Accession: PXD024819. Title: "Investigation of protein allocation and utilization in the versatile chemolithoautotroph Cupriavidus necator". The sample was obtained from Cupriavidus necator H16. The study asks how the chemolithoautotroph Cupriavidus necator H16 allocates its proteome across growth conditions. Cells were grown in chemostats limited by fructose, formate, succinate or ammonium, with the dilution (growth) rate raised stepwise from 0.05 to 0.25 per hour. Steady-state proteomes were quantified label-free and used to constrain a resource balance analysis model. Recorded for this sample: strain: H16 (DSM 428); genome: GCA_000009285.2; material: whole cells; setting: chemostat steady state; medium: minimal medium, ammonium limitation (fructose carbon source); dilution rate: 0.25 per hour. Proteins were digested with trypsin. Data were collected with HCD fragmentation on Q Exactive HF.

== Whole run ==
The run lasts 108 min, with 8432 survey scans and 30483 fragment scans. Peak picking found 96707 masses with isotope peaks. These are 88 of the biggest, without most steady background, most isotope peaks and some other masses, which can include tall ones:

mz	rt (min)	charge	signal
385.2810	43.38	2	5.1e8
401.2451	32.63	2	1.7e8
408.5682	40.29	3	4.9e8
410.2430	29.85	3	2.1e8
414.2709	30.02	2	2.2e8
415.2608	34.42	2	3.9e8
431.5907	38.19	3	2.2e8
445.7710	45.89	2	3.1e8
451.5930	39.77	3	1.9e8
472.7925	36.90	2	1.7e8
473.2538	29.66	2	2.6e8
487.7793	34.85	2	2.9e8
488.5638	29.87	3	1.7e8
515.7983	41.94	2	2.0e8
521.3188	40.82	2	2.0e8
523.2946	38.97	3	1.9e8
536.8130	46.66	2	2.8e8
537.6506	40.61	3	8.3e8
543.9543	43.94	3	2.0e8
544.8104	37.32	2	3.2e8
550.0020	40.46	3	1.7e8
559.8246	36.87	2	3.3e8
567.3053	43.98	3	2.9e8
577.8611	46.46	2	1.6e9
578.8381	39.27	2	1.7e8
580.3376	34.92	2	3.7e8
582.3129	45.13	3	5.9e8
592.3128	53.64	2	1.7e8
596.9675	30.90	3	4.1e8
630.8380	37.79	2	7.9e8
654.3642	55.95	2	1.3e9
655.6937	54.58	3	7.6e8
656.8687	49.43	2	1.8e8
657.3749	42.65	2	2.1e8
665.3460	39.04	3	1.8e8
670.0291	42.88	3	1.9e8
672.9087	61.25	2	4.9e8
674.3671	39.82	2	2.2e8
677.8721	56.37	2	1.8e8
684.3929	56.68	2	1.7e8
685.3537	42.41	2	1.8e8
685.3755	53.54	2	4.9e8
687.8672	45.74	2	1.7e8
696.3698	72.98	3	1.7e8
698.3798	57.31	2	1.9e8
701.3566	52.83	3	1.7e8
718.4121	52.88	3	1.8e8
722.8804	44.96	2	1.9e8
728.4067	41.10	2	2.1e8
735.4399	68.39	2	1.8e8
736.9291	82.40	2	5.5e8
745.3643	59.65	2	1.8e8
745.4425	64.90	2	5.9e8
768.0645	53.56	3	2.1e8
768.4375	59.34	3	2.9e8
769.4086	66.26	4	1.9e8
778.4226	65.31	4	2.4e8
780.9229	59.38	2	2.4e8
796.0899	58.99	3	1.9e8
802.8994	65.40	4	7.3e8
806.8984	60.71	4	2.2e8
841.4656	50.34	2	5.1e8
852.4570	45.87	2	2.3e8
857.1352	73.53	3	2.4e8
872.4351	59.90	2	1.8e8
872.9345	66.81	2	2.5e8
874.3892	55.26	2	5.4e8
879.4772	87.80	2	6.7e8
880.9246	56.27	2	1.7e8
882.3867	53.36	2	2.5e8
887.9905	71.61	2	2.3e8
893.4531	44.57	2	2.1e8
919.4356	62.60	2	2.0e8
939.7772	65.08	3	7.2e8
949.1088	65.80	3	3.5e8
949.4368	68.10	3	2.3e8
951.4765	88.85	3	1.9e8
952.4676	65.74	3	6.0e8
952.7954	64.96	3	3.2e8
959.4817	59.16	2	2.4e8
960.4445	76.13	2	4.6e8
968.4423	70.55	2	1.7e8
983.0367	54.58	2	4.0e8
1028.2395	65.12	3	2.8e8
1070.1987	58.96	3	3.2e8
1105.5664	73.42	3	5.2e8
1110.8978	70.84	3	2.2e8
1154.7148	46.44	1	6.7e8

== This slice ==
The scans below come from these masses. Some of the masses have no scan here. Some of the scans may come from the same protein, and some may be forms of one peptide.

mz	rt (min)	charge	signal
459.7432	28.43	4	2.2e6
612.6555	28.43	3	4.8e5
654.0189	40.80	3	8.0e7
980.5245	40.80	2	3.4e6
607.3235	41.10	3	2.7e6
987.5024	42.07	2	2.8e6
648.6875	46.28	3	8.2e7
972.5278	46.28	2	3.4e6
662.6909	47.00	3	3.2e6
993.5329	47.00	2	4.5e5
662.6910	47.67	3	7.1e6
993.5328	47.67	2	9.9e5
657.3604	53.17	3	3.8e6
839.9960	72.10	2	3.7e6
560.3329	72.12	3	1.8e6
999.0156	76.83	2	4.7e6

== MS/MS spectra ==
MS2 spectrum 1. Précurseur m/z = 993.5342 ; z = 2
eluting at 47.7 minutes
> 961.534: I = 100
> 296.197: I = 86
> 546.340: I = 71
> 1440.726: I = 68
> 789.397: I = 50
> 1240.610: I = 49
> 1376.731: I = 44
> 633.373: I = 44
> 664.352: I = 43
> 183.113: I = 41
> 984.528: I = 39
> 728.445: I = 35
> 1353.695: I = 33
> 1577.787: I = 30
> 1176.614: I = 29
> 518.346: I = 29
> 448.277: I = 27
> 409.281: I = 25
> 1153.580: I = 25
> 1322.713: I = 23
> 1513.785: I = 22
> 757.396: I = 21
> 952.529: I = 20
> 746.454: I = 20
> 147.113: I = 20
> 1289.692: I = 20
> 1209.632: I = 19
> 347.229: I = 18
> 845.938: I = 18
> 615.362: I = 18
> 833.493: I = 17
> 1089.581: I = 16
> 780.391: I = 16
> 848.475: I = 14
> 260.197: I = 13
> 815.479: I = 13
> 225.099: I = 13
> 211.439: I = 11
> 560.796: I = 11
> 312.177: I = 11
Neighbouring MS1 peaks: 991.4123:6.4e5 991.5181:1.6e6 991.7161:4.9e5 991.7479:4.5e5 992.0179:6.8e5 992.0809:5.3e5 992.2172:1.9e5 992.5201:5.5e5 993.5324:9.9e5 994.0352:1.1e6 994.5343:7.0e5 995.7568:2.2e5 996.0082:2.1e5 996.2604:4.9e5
Assignment: [Delta:H(2)C(2)]-VGILHSLSGTM[Oxidation]AISETSLK 0.90
Fragment ions: 147.11 [y(1)]; 183.11 [b(2)]; 225.10 [internal HS]; 260.20 [y(2)]; 296.20 [b(3)]; 347.23 [y(3)]; 409.28 [b(4)]; 448.28 [y(4)]; 518.35 [a(5)]; 546.34 [b(5)]; 560.80 [b(11)-H2O 2+]; 615.36 [b(6)-H2O]; 633.37 [b(6)]; 664.35 [y(6)]; 728.45 [b(7)-H2O]; 746.45 [b(7)]; 757.40 [y(15)-CH4SO 2+]; 780.39 [y(15)-H2O 2+]; 789.40 [y(15) 2+]; 815.48 [b(8)-H2O]; 833.49 [b(8)]; 845.94 [y(16) 2+]; 848.48 [y(8)]; 961.53 [prec-CH4SO 2+]; 984.53 [prec-H2O 2+]; 1089.58 [y(11)-CH4SO]; 1153.58 [y(11)]; 1176.61 [y(12)-CH4SO]; 1209.63 [b(12)]; 1240.61 [y(12)]; 1289.69 [y(13)-CH4SO]; 1322.71 [b(13)]; 1353.70 [y(13)]; 1376.73 [y(14)-CH4SO]; 1440.73 [y(14)]; 1513.79 [y(15)-CH4SO]; 1577.79 [y(15)]

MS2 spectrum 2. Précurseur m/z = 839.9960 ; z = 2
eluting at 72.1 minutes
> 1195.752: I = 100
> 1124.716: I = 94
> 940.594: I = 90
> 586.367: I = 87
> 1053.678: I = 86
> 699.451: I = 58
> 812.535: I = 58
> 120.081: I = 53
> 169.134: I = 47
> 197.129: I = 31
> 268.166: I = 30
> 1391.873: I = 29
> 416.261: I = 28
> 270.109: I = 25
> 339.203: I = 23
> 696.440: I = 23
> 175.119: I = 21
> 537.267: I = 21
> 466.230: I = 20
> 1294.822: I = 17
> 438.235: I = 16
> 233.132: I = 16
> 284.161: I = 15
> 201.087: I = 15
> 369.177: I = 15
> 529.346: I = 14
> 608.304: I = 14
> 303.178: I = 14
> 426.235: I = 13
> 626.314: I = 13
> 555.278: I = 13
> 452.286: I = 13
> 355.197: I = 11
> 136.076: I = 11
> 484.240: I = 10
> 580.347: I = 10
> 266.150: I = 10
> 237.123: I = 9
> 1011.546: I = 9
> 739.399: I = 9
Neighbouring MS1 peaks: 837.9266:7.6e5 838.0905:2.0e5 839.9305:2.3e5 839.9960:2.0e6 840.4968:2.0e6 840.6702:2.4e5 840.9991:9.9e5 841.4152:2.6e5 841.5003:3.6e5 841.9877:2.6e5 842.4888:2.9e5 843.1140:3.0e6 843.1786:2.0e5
Assignment: EASPVAALQLLGLLQR 0.99
Fragment ions: 169.13 [internal PV-CO]; 175.12 [y(1)]; 197.13 [internal PV]; 201.09 [b(2)]; 266.15 [internal SPV-H2O]; 268.17 [internal PVA]; 270.11 [b(3)-H2O]; 284.16 [internal SPV]; 303.18 [y(2)]; 339.20 [internal PVAA]; 355.20 [internal ASPV]; 416.26 [y(3)]; 452.29 [internal PVAAL]; 466.23 [b(5)-H2O]; 484.24 [b(5)]; 529.35 [y(4)]; 537.27 [b(6)-H2O]; 555.28 [b(6)]; 580.35 [internal PVAALQ]; 586.37 [y(5)]; 608.30 [b(7)-H2O]; 626.31 [b(7)]; 696.44 [y(13) 2+]; 699.45 [y(6)]; 739.40 [b(8)]; 812.54 [y(7)]; 940.59 [y(8)]; 1053.68 [y(9)]; 1124.72 [y(10)]; 1195.75 [y(11)]; 1294.82 [y(12)]; 1391.87 [y(13)]

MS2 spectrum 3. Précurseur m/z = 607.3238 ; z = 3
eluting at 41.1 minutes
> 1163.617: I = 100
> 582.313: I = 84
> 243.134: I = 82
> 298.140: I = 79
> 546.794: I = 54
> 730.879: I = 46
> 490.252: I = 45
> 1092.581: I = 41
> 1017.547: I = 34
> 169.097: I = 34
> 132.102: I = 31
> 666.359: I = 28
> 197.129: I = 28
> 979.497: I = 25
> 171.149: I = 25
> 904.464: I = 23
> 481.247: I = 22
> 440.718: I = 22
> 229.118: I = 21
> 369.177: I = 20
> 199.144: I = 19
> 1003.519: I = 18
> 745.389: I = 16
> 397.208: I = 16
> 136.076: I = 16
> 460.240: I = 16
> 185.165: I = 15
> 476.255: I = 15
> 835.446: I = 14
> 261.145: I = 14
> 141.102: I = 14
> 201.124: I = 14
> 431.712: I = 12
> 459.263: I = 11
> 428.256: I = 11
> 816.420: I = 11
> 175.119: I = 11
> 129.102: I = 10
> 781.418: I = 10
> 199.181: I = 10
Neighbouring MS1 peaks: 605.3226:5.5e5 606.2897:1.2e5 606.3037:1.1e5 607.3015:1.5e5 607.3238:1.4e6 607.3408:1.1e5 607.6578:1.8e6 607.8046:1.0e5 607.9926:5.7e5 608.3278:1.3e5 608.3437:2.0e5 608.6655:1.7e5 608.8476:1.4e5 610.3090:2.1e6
Assignment: VAERHDATVIAPAEVEL 0.99
Fragment ions: 132.10 [y(1)]; 141.10 [internal AP-CO]; 169.10 [internal AP]; 201.12 [internal TV]; 229.12 [internal EV]; 243.13 [y(2)-H2O]; 261.15 [y(2)]; 298.14 [internal PAE]; 369.18 [internal APAE]; 397.21 [internal PAEV]; 431.71 [b(8)-H2O 2+]; 440.72 [b(8) 2+]; 481.25 [b(9)-H2O 2+]; 490.25 [b(9) 2+]; 546.79 [b(10) 2+]; 582.31 [b(11) 2+]; 666.36 [b(13) 2+]; 730.88 [b(14) 2+]; 816.42 [y(15)-H2O 2+]; 979.50 [b(9)]; 1092.58 [b(10)]; 1163.62 [b(11)]

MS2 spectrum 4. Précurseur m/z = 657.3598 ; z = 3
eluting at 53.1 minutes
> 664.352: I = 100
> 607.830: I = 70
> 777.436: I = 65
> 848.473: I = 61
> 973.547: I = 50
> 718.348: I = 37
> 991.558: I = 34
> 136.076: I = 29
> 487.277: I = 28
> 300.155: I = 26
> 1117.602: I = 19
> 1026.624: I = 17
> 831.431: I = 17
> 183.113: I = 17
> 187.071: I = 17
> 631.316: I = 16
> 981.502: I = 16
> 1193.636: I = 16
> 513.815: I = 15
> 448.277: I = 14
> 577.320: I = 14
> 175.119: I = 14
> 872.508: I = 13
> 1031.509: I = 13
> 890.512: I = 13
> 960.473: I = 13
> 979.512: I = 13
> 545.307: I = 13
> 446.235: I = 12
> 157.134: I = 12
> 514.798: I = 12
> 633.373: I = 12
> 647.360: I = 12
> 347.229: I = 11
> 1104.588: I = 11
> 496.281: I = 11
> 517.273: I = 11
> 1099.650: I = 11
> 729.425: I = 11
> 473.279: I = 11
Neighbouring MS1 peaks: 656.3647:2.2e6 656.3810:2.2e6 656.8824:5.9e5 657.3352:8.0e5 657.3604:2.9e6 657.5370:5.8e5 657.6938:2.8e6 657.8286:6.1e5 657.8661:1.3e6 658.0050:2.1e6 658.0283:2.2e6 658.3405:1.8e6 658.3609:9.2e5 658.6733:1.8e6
Compared with scan 1, the neutral mass is about 16.00 Da lighter. Shared peaks include scan 1's b(2), b(6), y(3), y(4), y(6) and y(8). Moved by the same mass: that scan's b(12) to 1193.64.
Assignment: [Delta:H(2)C(2)]-VGILHSLSGTMAISETSLK 0.80
Fragment ions: 183.11 [b(2)]; 347.23 [y(3)]; 448.28 [y(4)]; 487.28 [b(10)-H2O 2+]; 496.28 [b(10) 2+]; 577.32 [y(5)]; 633.37 [b(6)]; 664.35 [y(6)]; 777.44 [y(7)]; 848.47 [y(8)]; 890.51 [b(9)]; 973.55 [b(10)-H2O]; 979.51 [y(9)]; 991.56 [b(10)]; 1104.59 [b(11)-H2O]; 1193.64 [b(12)]

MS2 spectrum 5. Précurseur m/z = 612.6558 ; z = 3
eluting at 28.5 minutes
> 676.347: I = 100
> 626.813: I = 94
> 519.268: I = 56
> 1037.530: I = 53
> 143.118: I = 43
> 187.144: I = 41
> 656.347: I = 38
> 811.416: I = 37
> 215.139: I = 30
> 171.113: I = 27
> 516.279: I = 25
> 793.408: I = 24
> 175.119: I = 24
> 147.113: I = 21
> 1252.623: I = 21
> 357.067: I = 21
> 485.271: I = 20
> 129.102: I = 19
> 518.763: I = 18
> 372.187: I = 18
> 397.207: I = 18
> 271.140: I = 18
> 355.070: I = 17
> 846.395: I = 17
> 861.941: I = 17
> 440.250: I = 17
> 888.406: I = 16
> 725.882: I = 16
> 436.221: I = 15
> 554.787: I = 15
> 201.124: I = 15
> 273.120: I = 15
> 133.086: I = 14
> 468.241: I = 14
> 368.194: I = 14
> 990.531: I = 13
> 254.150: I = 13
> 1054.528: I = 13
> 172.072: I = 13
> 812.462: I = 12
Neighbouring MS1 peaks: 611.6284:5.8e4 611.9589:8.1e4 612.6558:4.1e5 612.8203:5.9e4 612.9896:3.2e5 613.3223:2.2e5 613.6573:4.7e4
Assignment: LTGNVVGSAPFHGSISHR 0.99
Fragment ions: 172.07 [internal GN]; 175.12 [y(1)]; 187.14 [a(2)]; 201.12 [internal SI]; 215.14 [b(2)]; 254.15 [b(3)-H2O]; 271.14 [internal GNV]; 273.12 [internal TGN]; 368.19 [b(4)-H2O]; 372.19 [internal TGNV]; 397.21 [y(7) 2+]; 468.24 [b(5)-NH3]; 485.27 [b(5)]; 519.27 [y(9) 2+]; 554.79 [y(10) 2+]; 626.81 [y(12) 2+]; 656.35 [y(6)]; 676.35 [y(13) 2+]; 725.88 [y(14) 2+]; 793.41 [y(7)]; 811.42 [y(16) 2+]; 861.94 [y(17) 2+]; 1037.53 [y(9)]; 1252.62 [y(12)]

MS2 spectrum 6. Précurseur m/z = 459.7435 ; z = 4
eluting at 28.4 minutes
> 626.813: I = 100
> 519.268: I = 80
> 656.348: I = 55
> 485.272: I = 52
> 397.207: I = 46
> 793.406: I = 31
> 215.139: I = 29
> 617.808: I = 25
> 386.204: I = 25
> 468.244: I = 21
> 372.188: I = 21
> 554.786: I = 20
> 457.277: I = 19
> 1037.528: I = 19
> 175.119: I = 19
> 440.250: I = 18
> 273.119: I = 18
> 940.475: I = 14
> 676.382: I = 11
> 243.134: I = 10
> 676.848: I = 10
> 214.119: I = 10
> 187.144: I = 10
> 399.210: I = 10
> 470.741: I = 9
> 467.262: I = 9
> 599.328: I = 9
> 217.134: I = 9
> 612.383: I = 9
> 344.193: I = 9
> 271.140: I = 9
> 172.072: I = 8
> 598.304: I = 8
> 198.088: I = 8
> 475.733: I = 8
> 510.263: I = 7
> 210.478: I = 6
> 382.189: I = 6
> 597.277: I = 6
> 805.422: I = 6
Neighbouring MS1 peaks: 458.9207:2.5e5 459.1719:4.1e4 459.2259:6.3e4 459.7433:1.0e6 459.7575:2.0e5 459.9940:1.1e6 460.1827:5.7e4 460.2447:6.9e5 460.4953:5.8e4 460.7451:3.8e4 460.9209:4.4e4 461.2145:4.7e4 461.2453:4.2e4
Same neutral mass as scan 5, in a different charge state and at about the same time. Recurring here: that scan's y(1), y(6), y(7), y(7) 2+, y(9), y(9) 2+, y(10) 2+ and y(12) 2+.
Assignment: LTGNVVGSAPFHGSISHR 0.99
Fragment ions: 172.07 [internal GN]; 175.12 [y(1)]; 187.14 [a(2)]; 214.12 [internal NV]; 215.14 [b(2)]; 271.14 [internal GNV]; 273.12 [internal TGN]; 372.19 [internal TGNV]; 382.19 [internal PFH]; 386.20 [b(4)]; 397.21 [y(7) 2+]; 399.21 [y(3)]; 457.28 [a(5)]; 467.26 [b(5)-H2O]; 468.24 [b(5)-NH3]; 470.74 [y(8) 2+]; 485.27 [b(5)]; 510.26 [y(9)-H2O 2+]; 519.27 [y(9) 2+]; 554.79 [y(10) 2+]; 598.30 [y(11) 2+]; 599.33 [y(5)]; 617.81 [y(12)-H2O 2+]; 626.81 [y(12) 2+]; 656.35 [y(6)]; 793.41 [y(7)]; 940.48 [y(8)]; 1037.53 [y(9)]

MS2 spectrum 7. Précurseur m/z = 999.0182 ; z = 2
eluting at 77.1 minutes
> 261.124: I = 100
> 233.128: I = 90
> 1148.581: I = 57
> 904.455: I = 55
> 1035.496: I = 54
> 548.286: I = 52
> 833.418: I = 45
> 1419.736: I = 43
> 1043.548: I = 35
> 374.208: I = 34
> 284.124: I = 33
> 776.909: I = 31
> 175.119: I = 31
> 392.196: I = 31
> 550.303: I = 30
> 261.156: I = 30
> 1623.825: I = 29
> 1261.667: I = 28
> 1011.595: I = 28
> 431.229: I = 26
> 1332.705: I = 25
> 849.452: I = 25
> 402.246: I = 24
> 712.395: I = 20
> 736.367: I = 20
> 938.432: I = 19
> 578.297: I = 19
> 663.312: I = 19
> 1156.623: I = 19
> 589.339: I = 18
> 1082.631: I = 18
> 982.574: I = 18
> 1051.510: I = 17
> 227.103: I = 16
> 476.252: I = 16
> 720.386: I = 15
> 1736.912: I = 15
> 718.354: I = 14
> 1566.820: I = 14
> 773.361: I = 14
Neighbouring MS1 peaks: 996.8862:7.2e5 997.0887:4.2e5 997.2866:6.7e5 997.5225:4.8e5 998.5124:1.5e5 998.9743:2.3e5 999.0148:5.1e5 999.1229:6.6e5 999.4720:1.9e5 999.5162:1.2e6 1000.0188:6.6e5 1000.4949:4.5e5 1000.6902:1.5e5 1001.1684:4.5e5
Assignment: no reliable match

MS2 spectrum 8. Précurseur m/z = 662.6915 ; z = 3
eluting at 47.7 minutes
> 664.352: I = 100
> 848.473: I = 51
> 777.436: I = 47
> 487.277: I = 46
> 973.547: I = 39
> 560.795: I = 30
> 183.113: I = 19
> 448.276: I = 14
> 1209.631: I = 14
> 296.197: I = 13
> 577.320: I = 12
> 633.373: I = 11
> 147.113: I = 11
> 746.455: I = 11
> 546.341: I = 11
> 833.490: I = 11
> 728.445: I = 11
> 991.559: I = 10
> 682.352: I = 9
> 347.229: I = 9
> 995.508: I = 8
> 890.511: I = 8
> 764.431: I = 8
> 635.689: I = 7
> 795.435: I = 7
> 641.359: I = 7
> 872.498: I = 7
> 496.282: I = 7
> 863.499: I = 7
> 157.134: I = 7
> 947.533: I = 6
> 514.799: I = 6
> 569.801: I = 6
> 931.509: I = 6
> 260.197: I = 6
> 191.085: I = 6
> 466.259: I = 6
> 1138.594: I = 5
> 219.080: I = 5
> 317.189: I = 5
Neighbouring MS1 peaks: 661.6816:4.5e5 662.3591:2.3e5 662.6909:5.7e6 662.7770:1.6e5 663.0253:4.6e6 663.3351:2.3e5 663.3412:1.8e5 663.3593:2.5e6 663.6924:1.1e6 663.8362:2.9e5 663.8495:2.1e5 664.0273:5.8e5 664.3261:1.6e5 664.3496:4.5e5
The same neutral mass as scan 1, at another charge and at about the same time. Shared peaks include scan 1's b(8), b(12), y(1), y(2), y(3), y(4), y(6) and y(8).
Assignment: [Delta:H(2)C(2)]-VGILHSLSGTM[Oxidation]AISETSLK 0.85
Fragment ions: 147.11 [y(1)]; 183.11 [b(2)]; 191.09 [internal M[Oxidation]A-CO]; 219.08 [internal M[Oxidation]A]; 260.20 [y(2)]; 296.20 [b(3)]; 317.19 [b(6) 2+]; 347.23 [y(3)]; 448.28 [y(4)]; 487.28 [b(10)-H2O 2+]; 496.28 [b(10) 2+]; 546.34 [b(5)]; 560.80 [b(11)-H2O 2+]; 569.80 [b(11) 2+]; 577.32 [y(5)]; 633.37 [b(6)]; 641.36 [prec-CH4SO 3+]; 664.35 [y(6)]; 728.45 [b(7)-H2O]; 746.46 [b(7)]; 777.44 [y(7)]; 833.49 [b(8)]; 848.47 [y(8)]; 872.50 [b(9)-H2O]; 890.51 [b(9)]; 931.51 [y(9)-CH4SO]; 973.55 [b(10)-H2O]; 991.56 [b(10)]; 995.51 [y(9)]; 1138.59 [b(11)]; 1209.63 [b(12)]

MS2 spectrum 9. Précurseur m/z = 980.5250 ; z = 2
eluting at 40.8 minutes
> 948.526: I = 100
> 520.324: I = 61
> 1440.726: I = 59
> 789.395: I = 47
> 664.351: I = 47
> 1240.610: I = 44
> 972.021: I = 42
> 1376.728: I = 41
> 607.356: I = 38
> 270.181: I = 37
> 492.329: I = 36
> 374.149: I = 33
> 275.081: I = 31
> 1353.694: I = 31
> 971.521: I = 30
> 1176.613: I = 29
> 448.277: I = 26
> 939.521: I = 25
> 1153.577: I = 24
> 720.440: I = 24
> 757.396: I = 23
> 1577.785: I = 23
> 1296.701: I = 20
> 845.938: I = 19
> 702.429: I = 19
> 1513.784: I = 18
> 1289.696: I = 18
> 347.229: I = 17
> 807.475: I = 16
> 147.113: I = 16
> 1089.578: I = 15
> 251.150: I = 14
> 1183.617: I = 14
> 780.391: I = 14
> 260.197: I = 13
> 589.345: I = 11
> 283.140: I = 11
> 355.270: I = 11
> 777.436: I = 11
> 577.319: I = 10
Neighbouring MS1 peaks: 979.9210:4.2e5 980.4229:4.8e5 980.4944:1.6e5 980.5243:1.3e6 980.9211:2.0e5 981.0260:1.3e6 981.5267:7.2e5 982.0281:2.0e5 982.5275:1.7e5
Relative to scan 8, the neutral mass is about 26.02 Da lighter. Shared peaks include scan 8's y(1), y(2), y(3), y(4), y(5), y(6) and y(7). Moved by the same mass: scan 8's b(3) to 270.18, b(5) to 520.32, b(6) to 607.36, b(7) to 720.44, b(8) to 807.48.
Assignment: VGILHSLSGTM[Oxidation]AISETSLK 0.99
Fragment ions: 147.11 [y(1)]; 251.15 [internal LH]; 260.20 [y(2)]; 270.18 [b(3)]; 347.23 [y(3)]; 448.28 [y(4)]; 492.33 [a(5)]; 520.32 [b(5)]; 577.32 [y(5)]; 589.35 [b(6)-H2O]; 607.36 [b(6)]; 664.35 [y(6)]; 702.43 [b(7)-H2O]; 720.44 [b(7)]; 757.40 [y(15)-CH4SO 2+]; 777.44 [y(7)]; 780.39 [y(15)-H2O 2+]; 789.40 [y(15) 2+]; 807.48 [b(8)]; 845.94 [y(16) 2+]; 948.53 [prec-CH4SO 2+]; 971.52 [prec-H2O 2+]; 972.02 [prec-H2O 2+ 13C]; 1089.58 [y(11)-CH4SO]; 1153.58 [y(11)]; 1176.61 [y(12)-CH4SO]; 1183.62 [b(12)]; 1240.61 [y(12)]; 1289.70 [y(13)-CH4SO]; 1296.70 [b(13)]; 1353.69 [y(13)]; 1376.73 [y(14)-CH4SO]; 1440.73 [y(14)]; 1513.78 [y(15)-CH4SO]; 1577.79 [y(15)]

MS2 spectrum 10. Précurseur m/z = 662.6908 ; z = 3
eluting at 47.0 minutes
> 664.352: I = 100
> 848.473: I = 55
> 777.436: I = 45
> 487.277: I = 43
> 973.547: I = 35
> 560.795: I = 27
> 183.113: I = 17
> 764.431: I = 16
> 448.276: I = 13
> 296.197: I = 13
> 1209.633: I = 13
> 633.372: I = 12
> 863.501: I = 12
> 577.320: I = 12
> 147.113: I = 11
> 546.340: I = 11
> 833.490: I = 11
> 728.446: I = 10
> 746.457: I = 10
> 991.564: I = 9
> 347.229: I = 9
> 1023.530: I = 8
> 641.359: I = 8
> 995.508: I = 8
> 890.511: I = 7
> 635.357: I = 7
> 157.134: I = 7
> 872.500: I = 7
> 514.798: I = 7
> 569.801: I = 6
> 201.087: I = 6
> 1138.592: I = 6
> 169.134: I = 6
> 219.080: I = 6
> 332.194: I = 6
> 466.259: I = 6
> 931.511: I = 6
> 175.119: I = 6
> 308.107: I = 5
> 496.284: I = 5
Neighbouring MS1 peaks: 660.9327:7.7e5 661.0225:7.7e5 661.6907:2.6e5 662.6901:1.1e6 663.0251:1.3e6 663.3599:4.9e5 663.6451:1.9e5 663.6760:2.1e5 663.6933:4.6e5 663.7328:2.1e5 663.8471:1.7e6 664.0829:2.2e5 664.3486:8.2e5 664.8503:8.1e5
The same precursor as scan 8. Shared peaks include that scan's y(1), y(3), y(4), y(5), y(6), y(7), y(8) and y(9).
Assignment: [Delta:H(2)C(2)]-VGILHSLSGTM[Oxidation]AISETSLK 0.85
Fragment ions: 147.11 [y(1)]; 183.11 [b(2)]; 219.08 [internal M[Oxidation]A]; 296.20 [b(3)]; 347.23 [y(3)]; 448.28 [y(4)]; 487.28 [b(10)-H2O 2+]; 496.28 [b(10) 2+]; 546.34 [b(5)]; 560.80 [b(11)-H2O 2+]; 569.80 [b(11) 2+]; 577.32 [y(5)]; 633.37 [b(6)]; 641.36 [prec-CH4SO 3+]; 664.35 [y(6)]; 728.45 [b(7)-H2O]; 746.46 [b(7)]; 777.44 [y(7)]; 833.49 [b(8)]; 848.47 [y(8)]; 872.50 [b(9)-H2O]; 890.51 [b(9)]; 931.51 [y(9)-CH4SO]; 973.55 [b(10)-H2O]; 991.56 [b(10)]; 995.51 [y(9)]; 1138.59 [b(11)]; 1209.63 [b(12)]

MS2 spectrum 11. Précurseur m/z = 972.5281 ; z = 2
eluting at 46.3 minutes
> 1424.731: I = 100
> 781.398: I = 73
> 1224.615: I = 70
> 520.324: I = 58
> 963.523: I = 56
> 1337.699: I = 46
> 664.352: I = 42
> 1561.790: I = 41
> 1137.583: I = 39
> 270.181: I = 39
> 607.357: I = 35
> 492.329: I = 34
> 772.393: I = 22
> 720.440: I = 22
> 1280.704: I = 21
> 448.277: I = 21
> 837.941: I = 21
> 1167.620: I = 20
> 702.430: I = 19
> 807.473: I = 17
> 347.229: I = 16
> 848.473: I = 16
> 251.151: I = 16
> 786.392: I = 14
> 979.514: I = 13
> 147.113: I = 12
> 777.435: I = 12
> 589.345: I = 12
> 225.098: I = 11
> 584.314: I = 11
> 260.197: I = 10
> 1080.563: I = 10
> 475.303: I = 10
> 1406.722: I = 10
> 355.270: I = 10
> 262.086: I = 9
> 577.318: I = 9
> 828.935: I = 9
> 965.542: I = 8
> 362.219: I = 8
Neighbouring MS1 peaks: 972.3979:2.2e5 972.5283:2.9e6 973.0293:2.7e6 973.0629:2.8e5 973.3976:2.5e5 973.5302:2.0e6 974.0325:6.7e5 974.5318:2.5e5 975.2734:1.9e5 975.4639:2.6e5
Against scan 9, this peptide measures about 15.99 Da lighter. The peaks in common include scan 9's b(8), y(1), y(2), y(3), y(4), y(5), y(6) and y(7). Moved by the same mass: that scan's b(12) to 1167.62, b(13) to 1280.70, y(11) to 1137.58, y(12) to 1224.62, y(13) to 1337.70.
Assignment: VGILHSLSGTMAISETSLK 0.99
Fragment ions: 147.11 [y(1)]; 225.10 [internal HS]; 251.15 [internal LH]; 260.20 [y(2)]; 270.18 [b(3)]; 347.23 [y(3)]; 448.28 [y(4)]; 492.33 [a(5)]; 520.32 [b(5)]; 577.32 [y(5)]; 584.31 [b(12) 2+]; 589.35 [b(6)-H2O]; 607.36 [b(6)]; 664.35 [y(6)]; 702.43 [b(7)-H2O]; 720.44 [b(7)]; 772.39 [y(15)-H2O 2+]; 777.44 [y(7)]; 781.40 [y(15) 2+]; 807.47 [b(8)]; 828.94 [y(16)-H2O 2+]; 837.94 [y(16) 2+]; 848.47 [y(8)]; 963.52 [prec-H2O 2+]; 965.54 [b(10)]; 979.51 [y(9)]; 1080.56 [y(10)]; 1137.58 [y(11)]; 1167.62 [b(12)]; 1224.62 [y(12)]; 1280.70 [b(13)]; 1337.70 [y(13)]; 1406.72 [y(14)-H2O]; 1424.73 [y(14)]; 1561.79 [y(15)]

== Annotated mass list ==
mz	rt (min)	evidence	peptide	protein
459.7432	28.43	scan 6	LTGNVVGSAPFHGSISHR	DUF2760 domain-containing protein (Q0KB64)
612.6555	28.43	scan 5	LTGNVVGSAPFHGSISHR	DUF2760 domain-containing protein (Q0KB64)
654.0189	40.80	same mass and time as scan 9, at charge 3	VGILHSLSGTM[Oxidation]AISETSLK	Urea ABC transporter substrate-binding protein (A0A1U9UKT3)
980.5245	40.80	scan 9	VGILHSLSGTM[Oxidation]AISETSLK	Urea ABC transporter substrate-binding protein (A0A1U9UKT3)
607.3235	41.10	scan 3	VAERHDATVIAPAEVEL	DUF2760 domain-containing protein (Q0KB64)
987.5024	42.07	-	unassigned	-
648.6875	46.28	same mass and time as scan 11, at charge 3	VGILHSLSGTMAISETSLK	Urea ABC transporter substrate-binding protein (A0A1U9UKT3)
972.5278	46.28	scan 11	VGILHSLSGTMAISETSLK	Urea ABC transporter substrate-binding protein (A0A1U9UKT3)
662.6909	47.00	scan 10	[Delta:H(2)C(2)]-VGILHSLSGTM[Oxidation]AISETSLK	Urea ABC transporter substrate-binding protein (A0A1U9UKT3)
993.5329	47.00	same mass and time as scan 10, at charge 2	[Delta:H(2)C(2)]-VGILHSLSGTM[Oxidation]AISETSLK	Urea ABC transporter substrate-binding protein (A0A1U9UKT3)
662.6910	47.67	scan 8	[Delta:H(2)C(2)]-VGILHSLSGTM[Oxidation]AISETSLK	Urea ABC transporter substrate-binding protein (A0A1U9UKT3)
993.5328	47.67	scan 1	[Delta:H(2)C(2)]-VGILHSLSGTM[Oxidation]AISETSLK	Urea ABC transporter substrate-binding protein (A0A1U9UKT3)
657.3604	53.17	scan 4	[Delta:H(2)C(2)]-VGILHSLSGTMAISETSLK (uncertain)	Urea ABC transporter substrate-binding protein (A0A1U9UKT3), if the peptide is right
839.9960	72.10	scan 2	EASPVAALQLLGLLQR	DUF2760 domain-containing protein (Q0KB64)
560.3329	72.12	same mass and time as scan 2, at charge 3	EASPVAALQLLGLLQR	DUF2760 domain-containing protein (Q0KB64)
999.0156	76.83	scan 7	unassigned	-

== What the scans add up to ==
- Scans 2, 3, 5 and 6: 3 peptides of DUF2760 domain-containing protein (H16_A1625, Q0KB64). These scans cover residues 68-83, 149-166 and 178-194 of its 194 residues.